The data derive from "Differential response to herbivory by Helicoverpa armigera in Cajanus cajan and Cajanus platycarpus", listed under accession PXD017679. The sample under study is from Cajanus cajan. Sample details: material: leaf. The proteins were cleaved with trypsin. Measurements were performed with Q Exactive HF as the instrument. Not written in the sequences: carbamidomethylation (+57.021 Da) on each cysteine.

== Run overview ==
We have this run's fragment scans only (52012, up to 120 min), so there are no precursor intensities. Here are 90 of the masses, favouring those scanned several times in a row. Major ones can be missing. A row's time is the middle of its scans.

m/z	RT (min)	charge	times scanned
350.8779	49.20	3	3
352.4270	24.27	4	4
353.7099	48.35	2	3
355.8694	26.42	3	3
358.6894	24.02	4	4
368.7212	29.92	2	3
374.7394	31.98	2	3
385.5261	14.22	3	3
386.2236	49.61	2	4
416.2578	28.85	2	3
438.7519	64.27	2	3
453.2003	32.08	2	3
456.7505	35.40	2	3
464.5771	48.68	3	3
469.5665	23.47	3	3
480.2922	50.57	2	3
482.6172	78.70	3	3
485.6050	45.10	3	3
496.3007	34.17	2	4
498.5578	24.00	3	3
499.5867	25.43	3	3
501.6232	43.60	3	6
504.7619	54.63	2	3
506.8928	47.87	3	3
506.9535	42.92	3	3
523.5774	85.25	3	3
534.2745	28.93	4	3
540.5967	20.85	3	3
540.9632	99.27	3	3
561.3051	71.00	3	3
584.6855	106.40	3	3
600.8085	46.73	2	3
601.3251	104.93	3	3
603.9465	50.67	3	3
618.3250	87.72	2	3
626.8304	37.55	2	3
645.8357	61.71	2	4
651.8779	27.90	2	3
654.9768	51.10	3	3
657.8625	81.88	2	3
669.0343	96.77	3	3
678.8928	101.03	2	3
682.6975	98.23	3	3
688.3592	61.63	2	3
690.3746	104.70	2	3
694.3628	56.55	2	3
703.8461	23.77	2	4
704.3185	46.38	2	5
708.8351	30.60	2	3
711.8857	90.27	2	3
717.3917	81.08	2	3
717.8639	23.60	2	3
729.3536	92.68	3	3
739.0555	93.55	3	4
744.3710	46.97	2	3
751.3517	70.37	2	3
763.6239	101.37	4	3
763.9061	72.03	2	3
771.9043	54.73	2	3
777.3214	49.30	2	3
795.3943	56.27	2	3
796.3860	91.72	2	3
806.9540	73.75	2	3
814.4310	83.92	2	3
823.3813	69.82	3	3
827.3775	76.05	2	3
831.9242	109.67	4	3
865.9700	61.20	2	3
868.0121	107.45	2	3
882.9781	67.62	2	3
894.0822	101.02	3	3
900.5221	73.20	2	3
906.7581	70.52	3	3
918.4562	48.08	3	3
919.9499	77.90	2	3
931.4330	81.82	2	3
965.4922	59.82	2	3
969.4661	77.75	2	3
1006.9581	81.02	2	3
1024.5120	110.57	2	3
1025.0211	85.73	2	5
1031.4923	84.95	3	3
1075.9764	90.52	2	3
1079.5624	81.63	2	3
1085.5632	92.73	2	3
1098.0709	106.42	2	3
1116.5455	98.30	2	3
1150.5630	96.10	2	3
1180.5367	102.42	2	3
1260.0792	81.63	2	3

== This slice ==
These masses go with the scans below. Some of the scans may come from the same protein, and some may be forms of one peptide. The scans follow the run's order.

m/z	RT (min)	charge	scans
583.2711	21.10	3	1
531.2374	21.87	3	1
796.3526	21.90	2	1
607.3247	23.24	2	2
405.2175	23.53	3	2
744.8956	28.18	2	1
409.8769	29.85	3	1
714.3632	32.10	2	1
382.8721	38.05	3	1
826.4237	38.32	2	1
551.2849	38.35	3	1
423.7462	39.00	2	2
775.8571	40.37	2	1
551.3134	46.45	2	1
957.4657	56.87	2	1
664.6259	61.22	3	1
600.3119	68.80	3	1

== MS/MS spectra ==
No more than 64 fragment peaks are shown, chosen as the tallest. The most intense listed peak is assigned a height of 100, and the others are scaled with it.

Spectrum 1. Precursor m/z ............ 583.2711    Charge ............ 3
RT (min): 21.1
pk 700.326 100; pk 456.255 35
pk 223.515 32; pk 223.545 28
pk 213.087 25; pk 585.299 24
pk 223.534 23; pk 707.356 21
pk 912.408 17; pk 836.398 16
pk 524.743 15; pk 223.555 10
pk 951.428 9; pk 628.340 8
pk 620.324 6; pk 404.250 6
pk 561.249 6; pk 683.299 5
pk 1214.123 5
Assignments:
700.326: b6
456.255: b4
213.087: DP internal
585.299: b5
707.356: y6
912.408: b8
836.398: y7
524.743: y9++
951.428: y8
620.324: y5
404.250: y3
683.299: b6-NH3
ID: RIADEDPDESTDKEK 99%
Protein: Endoplasmin homolog (KK1_039948, A0A151R836)

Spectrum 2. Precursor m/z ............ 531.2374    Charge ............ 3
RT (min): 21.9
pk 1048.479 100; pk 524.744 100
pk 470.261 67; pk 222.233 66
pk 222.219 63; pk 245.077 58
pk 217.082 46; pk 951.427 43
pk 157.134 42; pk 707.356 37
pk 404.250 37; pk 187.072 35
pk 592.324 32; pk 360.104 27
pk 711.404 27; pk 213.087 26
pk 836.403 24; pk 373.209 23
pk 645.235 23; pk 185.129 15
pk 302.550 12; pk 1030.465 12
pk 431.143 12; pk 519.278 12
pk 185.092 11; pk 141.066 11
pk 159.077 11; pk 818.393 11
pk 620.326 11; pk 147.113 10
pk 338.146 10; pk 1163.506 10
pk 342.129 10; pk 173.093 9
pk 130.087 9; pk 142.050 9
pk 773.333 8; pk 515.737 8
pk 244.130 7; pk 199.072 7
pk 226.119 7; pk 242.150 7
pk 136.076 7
Compared with scan 1, the neutral mass is about 156.10 Da lighter. Recurring here: that scan's y3, y5, y6, y7, y8 and y9++.
Assignments:
1048.479: y9
524.744: y9++
245.077: DE internal
217.082: ES internal
951.427: y8
157.134: a2
707.356: y6
404.250: y3
187.072: AD internal
360.104: DED internal
213.087: DP internal
836.403: y7
645.235: PDESTD internal
185.129: b2
1030.465: y9-H2O
431.143: ADED internal
519.278: y4
185.092: DP-CO internal
159.077: AD-CO internal
818.393: y7-H2O
620.326: y5
147.113: y1
1163.506: y10
342.129: EDP internal
130.087: y1-NH3
515.737: y9-H2O++
244.130: DK internal
199.072: ES-H2O internal
ID: IADEDPDESTDKEK 99%
Protein: Endoplasmin homolog (KK1_039948, A0A151R836)

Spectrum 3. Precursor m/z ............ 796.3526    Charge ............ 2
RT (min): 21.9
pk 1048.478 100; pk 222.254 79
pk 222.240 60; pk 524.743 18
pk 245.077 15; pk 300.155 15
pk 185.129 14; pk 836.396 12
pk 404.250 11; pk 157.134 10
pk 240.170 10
Same neutral mass as scan 2, in a different charge state and at about the same time. Shared peaks include that scan's b2, y3, y7, y9 and y9++.
Assignments:
1048.478: y9
524.743: y9++
245.077: DE internal
300.155: b3
185.129: b2
836.396: y7
404.250: y3
157.134: a2
ID: IADEDPDESTDKEK 90%
Protein: Endoplasmin homolog (KK1_039948, A0A151R836)

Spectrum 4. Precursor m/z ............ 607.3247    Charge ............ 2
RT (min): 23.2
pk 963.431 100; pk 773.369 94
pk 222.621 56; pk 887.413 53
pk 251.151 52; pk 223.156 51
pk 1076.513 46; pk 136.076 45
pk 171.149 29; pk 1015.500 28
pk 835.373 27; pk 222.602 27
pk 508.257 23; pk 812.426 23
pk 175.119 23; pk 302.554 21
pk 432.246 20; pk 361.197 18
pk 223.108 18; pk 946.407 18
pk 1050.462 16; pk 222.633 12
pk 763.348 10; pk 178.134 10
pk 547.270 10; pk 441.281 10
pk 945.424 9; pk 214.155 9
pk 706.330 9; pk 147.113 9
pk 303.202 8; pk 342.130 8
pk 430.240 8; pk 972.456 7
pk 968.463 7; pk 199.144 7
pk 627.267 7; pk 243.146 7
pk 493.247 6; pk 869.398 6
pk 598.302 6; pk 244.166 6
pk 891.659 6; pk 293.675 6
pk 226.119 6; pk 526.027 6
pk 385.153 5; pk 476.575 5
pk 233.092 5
Assignments:
773.369: y7
887.413: y8
171.149: a2
1015.500: y9
508.257: y9++
432.246: y4
547.270: y5
441.281: b4
147.113: y1
303.202: y3
342.130: PED internal
968.463: b9
199.144: b2
869.398: y8-H2O
ID: VVKNPEDEGVK 99%
Protein: Endoplasmin homolog (KK1_039948, A0A151R836)

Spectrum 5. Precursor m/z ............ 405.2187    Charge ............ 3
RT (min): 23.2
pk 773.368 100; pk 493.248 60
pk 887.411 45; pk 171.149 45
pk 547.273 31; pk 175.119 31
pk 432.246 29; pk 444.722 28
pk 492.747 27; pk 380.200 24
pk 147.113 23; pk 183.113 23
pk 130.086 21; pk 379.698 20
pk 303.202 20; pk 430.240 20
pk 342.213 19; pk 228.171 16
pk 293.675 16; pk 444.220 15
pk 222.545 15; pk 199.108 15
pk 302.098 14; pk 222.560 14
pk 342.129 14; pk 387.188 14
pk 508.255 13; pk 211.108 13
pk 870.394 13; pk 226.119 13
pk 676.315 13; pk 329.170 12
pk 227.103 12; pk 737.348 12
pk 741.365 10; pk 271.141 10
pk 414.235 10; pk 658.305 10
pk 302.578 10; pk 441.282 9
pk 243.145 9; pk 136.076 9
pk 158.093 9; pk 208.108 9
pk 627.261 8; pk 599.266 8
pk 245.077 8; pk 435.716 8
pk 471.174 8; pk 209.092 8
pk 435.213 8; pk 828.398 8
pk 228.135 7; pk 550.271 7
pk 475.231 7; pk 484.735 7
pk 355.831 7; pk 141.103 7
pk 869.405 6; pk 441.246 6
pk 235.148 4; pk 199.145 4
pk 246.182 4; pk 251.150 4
The same neutral mass as scan 4, at another charge and at about the same time. Recurring here: that scan's b4, y1, y3, y4, y5, y7, y8 and y9++.
Assignments:
773.368: y7
887.411: y8
171.149: a2
547.273: y5
432.246: y4
147.113: y1
130.086: y1-NH3
303.202: y3
342.213: VKN internal
228.171: y2-H2O
199.108: PE-CO internal
302.098: DEG internal
342.129: PED internal
387.188: y7++
508.255: y9++
676.315: y6
227.103: PE internal
414.235: y4-H2O
658.305: y6-H2O
441.282: b4
243.145: KN internal
627.261: PEDEGV internal
245.077: ED internal
471.174: PEDE internal
209.092: PE-H2O internal
484.735: b9++
869.405: y8-H2O
199.145: b2
246.182: y2
ID: VVKNPEDEGVK 99%
Protein: Endoplasmin homolog (KK1_039948, A0A151R836)

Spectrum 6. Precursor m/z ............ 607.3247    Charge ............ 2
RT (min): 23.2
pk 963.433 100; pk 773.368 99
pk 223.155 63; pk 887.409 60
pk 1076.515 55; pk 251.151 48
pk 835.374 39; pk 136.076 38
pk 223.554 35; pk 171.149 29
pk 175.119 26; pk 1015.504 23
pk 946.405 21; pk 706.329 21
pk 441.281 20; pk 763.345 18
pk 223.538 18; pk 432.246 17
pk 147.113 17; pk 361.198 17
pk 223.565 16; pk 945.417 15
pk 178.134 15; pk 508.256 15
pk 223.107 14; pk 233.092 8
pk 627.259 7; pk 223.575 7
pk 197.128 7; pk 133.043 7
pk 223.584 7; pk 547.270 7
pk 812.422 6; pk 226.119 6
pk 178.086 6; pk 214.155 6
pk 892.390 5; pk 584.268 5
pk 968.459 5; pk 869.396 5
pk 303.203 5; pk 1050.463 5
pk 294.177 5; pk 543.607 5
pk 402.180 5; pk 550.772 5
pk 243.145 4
Same precursor as scan 4 and at about the same time. Shared peaks include scan 4's y1, y3, y4, y5, y7, y8, y9 and y9++.
Assignments:
773.368: y7
887.409: y8
171.149: a2
1015.504: y9
441.281: b4
432.246: y4
147.113: y1
508.256: y9++
627.259: PEDEGV internal
547.270: y5
968.459: b9
869.396: y8-H2O
303.203: y3
ID: VVKNPEDEGVK 99%
Protein: Endoplasmin homolog (KK1_039948, A0A151R836)

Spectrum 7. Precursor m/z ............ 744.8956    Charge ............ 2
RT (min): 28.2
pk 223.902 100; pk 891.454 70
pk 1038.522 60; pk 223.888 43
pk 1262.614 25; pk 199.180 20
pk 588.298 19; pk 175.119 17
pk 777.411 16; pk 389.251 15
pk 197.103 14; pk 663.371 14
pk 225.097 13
Assignments:
891.454: y7
1038.522: y8
1262.614: y10
199.180: a2
588.298: y9++
175.119: y1
777.411: y6
389.251: y3
197.103: SH-CO internal
663.371: y5
225.097: SH internal
ID: LISHFNNHHTIR 99%
Protein: UBA and UBX domain-containing protein At4g15410 family (KK1_017272, A0A151T6S8)

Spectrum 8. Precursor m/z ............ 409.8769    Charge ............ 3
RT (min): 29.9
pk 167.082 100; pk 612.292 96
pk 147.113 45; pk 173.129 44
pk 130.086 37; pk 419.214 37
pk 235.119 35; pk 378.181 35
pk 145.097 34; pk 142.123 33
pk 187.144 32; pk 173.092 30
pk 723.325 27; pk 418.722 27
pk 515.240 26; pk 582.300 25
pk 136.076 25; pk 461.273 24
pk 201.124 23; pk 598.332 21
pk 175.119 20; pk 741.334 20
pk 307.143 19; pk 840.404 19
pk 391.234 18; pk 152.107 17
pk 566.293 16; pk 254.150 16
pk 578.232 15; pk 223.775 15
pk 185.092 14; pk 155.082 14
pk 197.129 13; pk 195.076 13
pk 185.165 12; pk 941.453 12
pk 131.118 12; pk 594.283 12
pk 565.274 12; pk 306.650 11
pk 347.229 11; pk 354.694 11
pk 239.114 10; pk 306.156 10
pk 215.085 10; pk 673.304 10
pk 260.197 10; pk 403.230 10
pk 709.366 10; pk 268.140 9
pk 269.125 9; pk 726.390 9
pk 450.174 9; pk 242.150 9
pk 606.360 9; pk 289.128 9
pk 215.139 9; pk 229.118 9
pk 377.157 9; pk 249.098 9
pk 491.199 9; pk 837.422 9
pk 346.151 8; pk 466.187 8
Assignments:
147.113: y1
130.086: y1-NH3
419.214: y7-NH3++
418.722: y7-H2O++
461.273: y4
598.332: y5
347.229: y3
354.694: y6-H2O++
260.197: y2
709.366: y6-NH3
726.390: y6
837.422: y7-NH3
ID: EMLQQHNSLK 98%
Protein: Endoplasmin homolog (KK1_039948, A0A151R836)
Apparently also in the isolation window: LTATVEPHACK/3 at m/z 409.54, with b2 215.139, y2 307.143, y3 378.181, y4 515.240, y5 612.292, y6 741.334, y7 840.404, y8 941.453

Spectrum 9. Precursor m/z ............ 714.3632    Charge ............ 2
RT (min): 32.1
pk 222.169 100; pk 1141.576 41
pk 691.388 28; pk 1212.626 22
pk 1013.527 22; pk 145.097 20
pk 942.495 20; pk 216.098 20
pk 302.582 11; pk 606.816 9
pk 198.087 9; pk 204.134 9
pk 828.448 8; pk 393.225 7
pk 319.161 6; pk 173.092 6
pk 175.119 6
Assignments:
691.388: y6
1212.626: y12
1013.527: y9
145.097: TA-CO internal
942.495: y8
216.098: b2
606.816: y12++
198.087: b2-H2O
828.448: y7
393.225: y3
173.092: TA internal
175.119: y1
ID: NTAGAANHQAVAFR 99%
Protein: Pectinesterase (KK1_031944, A0A151RVD4)

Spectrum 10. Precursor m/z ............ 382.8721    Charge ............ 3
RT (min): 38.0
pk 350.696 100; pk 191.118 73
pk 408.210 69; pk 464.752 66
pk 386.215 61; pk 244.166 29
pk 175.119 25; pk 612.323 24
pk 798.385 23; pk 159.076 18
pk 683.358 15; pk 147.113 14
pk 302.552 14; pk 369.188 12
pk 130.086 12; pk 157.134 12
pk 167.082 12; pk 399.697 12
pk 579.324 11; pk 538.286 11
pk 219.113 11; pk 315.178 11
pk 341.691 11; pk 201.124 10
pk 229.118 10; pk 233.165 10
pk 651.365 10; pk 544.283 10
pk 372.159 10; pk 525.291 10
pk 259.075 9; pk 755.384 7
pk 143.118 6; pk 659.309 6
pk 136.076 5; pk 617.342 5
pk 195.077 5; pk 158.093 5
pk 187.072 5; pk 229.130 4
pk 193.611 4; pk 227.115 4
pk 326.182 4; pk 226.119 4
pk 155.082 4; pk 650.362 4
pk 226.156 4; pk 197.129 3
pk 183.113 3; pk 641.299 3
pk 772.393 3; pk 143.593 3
Assignments:
350.696: y7++
191.118: a2
408.210: y8++
464.752: y9++
386.215: y4
175.119: y1
612.323: y6-NH3
798.385: y8-NH3
159.076: AS internal
683.358: y7-NH3
369.188: y4-NH3
399.697: y8-NH3++
538.286: y10++
219.113: b2
315.178: y6++
341.691: y7-H2O++
201.124: ID-CO internal
229.118: ID internal
525.291: y5-NH3
158.093: y1-NH3
187.072: DA internal
193.611: y4++
155.082: PG internal
ID: AFIDASRPGGR 99%
Protein: UBA and UBX domain-containing protein At4g15410 family (KK1_017272, A0A151T6S8)

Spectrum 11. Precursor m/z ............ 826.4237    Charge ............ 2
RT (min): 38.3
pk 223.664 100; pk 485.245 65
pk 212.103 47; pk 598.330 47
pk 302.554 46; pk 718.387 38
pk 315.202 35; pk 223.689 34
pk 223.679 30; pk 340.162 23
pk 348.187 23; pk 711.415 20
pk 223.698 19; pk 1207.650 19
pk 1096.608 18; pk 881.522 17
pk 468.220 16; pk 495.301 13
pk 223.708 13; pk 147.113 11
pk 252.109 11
Assignments:
485.245: y4
212.103: PN internal
598.330: y5
718.387: y13++
340.162: PNQ internal
348.187: y3
711.415: y6
1207.650: y11-NH3
1096.608: y10
881.522: y8
468.220: y4-NH3
147.113: y1
252.109: HN internal
ID: TDPNQNTGIIIHNSK 99%
Protein: Pectinesterase (KK1_031944, A0A151RVD4)

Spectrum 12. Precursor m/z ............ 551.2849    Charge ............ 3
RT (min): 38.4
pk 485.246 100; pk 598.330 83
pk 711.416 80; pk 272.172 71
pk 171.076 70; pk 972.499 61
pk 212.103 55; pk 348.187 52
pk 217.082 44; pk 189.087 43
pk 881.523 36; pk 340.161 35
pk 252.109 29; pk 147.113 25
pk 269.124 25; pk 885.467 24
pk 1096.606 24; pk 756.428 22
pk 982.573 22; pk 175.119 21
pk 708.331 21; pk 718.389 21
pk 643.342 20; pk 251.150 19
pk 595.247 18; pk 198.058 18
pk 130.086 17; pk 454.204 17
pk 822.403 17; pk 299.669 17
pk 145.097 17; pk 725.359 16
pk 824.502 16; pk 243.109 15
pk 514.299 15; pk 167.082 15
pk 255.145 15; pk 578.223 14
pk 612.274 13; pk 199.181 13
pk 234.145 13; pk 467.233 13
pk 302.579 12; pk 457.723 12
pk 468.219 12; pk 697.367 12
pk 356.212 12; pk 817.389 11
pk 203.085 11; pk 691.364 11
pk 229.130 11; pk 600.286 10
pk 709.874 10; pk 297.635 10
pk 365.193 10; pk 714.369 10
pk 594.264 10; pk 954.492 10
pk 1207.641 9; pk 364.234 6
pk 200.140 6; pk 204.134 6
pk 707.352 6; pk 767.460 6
The same neutral mass as scan 11, in a different charge state and at about the same time. Recurring here: scan 11's y1, y3, y4, y5, y6, y8, y10 and y13++.
Assignments:
485.246: y4
598.330: y5
711.416: y6
212.103: PN internal
348.187: y3
217.082: b2
189.087: a2
881.523: y8
340.161: PNQ internal
252.109: HN internal
147.113: y1
1096.606: y10
982.573: y9
718.389: y13++
251.150: IH internal
130.086: y1-NH3
454.204: PNQN internal
299.669: y5++
824.502: y7
243.109: NQ internal
612.274: PNQNTG internal
234.145: y2
467.233: y4-H2O
468.219: y4-NH3
356.212: y6++
709.874: y13-NH3++
365.193: IHN internal
1207.641: y11-NH3
364.234: IIH internal
ID: TDPNQNTGIIIHNSK 99%
Protein: Pectinesterase (KK1_031944, A0A151RVD4)

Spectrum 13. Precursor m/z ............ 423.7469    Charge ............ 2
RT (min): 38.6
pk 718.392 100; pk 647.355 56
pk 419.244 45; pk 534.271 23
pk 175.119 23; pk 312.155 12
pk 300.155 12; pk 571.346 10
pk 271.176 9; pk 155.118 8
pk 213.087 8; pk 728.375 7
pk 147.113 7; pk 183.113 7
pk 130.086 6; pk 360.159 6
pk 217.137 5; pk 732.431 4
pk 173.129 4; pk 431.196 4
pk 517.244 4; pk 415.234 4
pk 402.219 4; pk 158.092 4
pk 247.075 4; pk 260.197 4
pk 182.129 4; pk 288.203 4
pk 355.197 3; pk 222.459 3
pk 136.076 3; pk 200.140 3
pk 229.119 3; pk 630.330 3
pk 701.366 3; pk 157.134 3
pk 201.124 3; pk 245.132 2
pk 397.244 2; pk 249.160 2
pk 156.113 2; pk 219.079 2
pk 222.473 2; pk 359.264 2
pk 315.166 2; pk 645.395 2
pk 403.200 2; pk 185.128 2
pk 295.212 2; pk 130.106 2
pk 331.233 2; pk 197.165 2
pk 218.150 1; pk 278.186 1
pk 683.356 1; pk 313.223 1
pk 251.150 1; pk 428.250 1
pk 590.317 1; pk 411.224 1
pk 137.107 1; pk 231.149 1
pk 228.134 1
Assignments:
718.392: y6
647.355: y5
419.244: y3
534.271: y4
175.119: y1
300.155: ALD internal
271.176: y2-NH3
183.113: b2-NH3
360.159: LDM internal
217.137: MI-CO internal
431.196: ALDM internal
517.244: y4-NH3
415.234: p-NH3++
402.219: y3-NH3
158.092: y1-NH3
247.075: DM internal
182.129: b2-H2O
288.203: y2
200.140: b2
229.119: LD internal
630.330: y5-NH3
701.366: y6-NH3
157.134: AL-CO internal
201.124: LD-CO internal
245.132: MI internal
219.079: DM-CO internal
185.128: AL internal
295.212: b3-H2O
313.223: b3
428.250: b4
411.224: b4-NH3
ID: KALDMIR 99%
Protein: Endoplasmin homolog (KK1_039948, A0A151R836)

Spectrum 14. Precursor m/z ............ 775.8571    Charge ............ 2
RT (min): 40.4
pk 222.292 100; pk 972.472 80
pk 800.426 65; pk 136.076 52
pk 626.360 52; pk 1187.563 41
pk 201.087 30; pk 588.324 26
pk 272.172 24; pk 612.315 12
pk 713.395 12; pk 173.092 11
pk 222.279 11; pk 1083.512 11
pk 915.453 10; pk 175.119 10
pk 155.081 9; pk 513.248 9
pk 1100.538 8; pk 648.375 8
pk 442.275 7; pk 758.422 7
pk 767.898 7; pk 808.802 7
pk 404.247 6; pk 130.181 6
Assignments:
972.472: y10
800.426: y8
136.076: imm(Y)
626.360: y6
1187.563: y12
201.087: b2
272.172: y2
713.395: y7
173.092: a2
1083.512: y11-NH3
915.453: y9
175.119: y1
1100.538: y11
442.275: y4
ID: AEYSQGDSSPSGLPR 99%
Protein: Respiratory burst oxidase isogeny protein C (KK1_015144, A0A151SY22)

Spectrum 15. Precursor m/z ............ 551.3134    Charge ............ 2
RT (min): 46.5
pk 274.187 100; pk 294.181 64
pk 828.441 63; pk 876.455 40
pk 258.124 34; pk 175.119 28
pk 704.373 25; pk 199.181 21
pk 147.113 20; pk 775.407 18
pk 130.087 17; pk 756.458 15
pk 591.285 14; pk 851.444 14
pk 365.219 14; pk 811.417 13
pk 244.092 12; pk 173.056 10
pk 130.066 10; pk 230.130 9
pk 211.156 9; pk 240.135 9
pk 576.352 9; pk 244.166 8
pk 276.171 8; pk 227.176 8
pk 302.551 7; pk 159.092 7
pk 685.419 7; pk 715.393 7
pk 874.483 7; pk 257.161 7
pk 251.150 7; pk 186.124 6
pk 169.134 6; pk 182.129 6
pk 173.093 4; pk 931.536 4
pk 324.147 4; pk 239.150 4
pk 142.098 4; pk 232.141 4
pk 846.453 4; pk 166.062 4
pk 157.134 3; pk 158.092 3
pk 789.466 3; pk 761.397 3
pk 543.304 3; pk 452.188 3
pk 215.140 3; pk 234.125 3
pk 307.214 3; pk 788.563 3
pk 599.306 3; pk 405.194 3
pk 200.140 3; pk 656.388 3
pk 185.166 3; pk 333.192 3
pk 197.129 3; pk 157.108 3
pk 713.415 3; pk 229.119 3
Assignments:
274.187: y2
828.441: b7
175.119: y1
811.417: b7-NH3
685.419: a6
257.161: y2-NH3
158.092: y1-NH3
157.108: y1-H2O
713.415: b6
ID: RKAPM[Oxidation]IDVR 40% / something unlisted 60%
Protein: Myb/SANT-like domain-containing protein (KK1_027720, A0A151S6S4), if the peptide is right

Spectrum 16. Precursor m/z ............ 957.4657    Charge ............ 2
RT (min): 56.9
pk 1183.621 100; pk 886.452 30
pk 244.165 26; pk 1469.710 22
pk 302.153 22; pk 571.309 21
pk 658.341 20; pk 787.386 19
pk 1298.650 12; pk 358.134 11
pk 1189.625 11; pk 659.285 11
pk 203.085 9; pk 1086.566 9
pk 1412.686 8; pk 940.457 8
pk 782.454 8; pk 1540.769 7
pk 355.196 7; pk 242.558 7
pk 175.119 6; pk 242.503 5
Assignments: no ion series assigned
ID: none found

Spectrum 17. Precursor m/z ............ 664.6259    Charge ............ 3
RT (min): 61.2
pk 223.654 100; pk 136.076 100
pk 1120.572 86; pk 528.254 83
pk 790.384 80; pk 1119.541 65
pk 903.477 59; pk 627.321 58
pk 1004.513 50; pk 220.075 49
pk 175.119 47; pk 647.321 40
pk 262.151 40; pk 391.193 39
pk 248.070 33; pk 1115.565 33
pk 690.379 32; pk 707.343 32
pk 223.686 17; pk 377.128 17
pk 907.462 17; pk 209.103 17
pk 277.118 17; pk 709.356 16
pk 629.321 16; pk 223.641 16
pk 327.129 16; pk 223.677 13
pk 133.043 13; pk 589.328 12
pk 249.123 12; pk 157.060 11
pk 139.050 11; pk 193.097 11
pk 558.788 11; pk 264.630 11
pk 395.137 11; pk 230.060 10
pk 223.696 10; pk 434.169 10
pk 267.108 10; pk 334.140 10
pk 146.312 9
Assignments:
136.076: imm(Y)
528.254: y4
790.384: y6
1119.541: y9
627.321: y5
1004.513: y8
220.075: a2
175.119: y1
391.193: y3
248.070: b2
377.128: b3-H2O
277.118: FE internal
133.043: a1
249.123: FE-CO internal
264.630: y4++
395.137: b3
230.060: b2-H2O
334.140: FEG internal
ID: CSFEGYQDTLYVHSER with an M+1 precursor 99%
Protein: Pectinesterase (KK1_031944, A0A151RVD4)

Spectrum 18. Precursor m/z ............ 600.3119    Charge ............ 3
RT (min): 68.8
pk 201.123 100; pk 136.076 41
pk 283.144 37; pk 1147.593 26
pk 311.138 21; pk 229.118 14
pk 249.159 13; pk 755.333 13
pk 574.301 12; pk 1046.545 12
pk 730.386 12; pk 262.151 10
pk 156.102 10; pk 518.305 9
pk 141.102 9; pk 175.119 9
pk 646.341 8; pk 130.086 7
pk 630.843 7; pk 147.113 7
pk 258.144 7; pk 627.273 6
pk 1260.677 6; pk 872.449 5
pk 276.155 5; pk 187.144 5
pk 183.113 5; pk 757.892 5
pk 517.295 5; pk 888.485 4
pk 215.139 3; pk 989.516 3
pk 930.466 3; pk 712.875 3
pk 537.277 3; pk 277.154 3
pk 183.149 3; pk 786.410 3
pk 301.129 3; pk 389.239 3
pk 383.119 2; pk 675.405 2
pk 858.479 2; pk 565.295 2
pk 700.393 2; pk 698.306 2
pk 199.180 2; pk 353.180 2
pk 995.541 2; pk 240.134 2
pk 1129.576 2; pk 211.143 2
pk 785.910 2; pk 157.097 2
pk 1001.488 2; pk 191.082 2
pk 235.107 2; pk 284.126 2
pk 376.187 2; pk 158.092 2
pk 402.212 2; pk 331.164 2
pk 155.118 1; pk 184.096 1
Assignments:
201.123: a2
136.076: imm(Y)
283.144: FY-CO internal
1147.593: y10
311.138: FY internal
229.118: b2
249.159: YI-CO internal
574.301: y10++
1046.545: y9
646.341: y5
130.086: y1-NH3
630.843: y11++
147.113: y1
258.144: y2-H2O
1260.677: y11
276.155: y2
187.144: IT-CO internal
517.295: y4
888.485: y7
215.139: IT internal
989.516: y8
277.154: YI internal
786.410: y13++ isotope
389.239: y3
565.295: y10-H2O++
1129.576: y10-H2O
785.910: y13++
376.187: b3
ID: DIFYITGTNKEQLEK 99%
Protein: Endoplasmin homolog (KK1_039948, A0A151R836)

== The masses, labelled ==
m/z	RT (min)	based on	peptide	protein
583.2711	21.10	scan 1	RIADEDPDESTDKEK	Endoplasmin homolog (A0A151R836)
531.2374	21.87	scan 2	IADEDPDESTDKEK	Endoplasmin homolog (A0A151R836)
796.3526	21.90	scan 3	IADEDPDESTDKEK	Endoplasmin homolog (A0A151R836)
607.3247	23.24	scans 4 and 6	VVKNPEDEGVK	Endoplasmin homolog (A0A151R836)
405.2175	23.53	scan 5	VVKNPEDEGVK	Endoplasmin homolog (A0A151R836)
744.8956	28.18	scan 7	LISHFNNHHTIR	UBA and UBX domain-containing protein At4g15410 family (A0A151T6S8)
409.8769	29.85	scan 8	EMLQQHNSLK	Endoplasmin homolog (A0A151R836)
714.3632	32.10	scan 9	NTAGAANHQAVAFR	Pectinesterase (A0A151RVD4)
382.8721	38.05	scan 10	AFIDASRPGGR	UBA and UBX domain-containing protein At4g15410 family (A0A151T6S8)
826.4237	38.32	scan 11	TDPNQNTGIIIHNSK	Pectinesterase (A0A151RVD4)
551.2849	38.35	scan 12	TDPNQNTGIIIHNSK	Pectinesterase (A0A151RVD4)
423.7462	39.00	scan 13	KALDMIR	Endoplasmin homolog (A0A151R836)
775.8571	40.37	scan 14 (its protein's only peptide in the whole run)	AEYSQGDSSPSGLPR	Respiratory burst oxidase isogeny protein C (A0A151SY22) (rests on one peptide)
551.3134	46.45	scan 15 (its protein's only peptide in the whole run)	RKAPM[Oxidation]IDVR (only a guess)	Myb/SANT-like domain-containing protein (A0A151S6S4), if the peptide is right (rests on one peptide)
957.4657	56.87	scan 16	no label	-
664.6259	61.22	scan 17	CSFEGYQDTLYVHSER with an M+1 precursor	Pectinesterase (A0A151RVD4)
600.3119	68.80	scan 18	DIFYITGTNKEQLEK	Endoplasmin homolog (A0A151R836)

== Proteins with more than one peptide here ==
- Scans 1, 2, 3, 4, 5, 6, 8, 13 and 18: 6 peptides of Endoplasmin homolog (KK1_039948, A0A151R836). These scans cover residues 454-463, 472-493, 564-578 and 721-731 of its 809 residues.
- Scans 7 and 10: 2 peptides of UBA and UBX domain-containing protein At4g15410 family (KK1_017272, A0A151T6S8). These scans cover residues 242-253 and 257-267 of its 303 residues.
- Scans 9, 11, 12 and 17: 3 peptides of Pectinesterase (KK1_031944, A0A151RVD4). These scans cover residues 46-59, 70-85 and 131-145 of its 257 residues.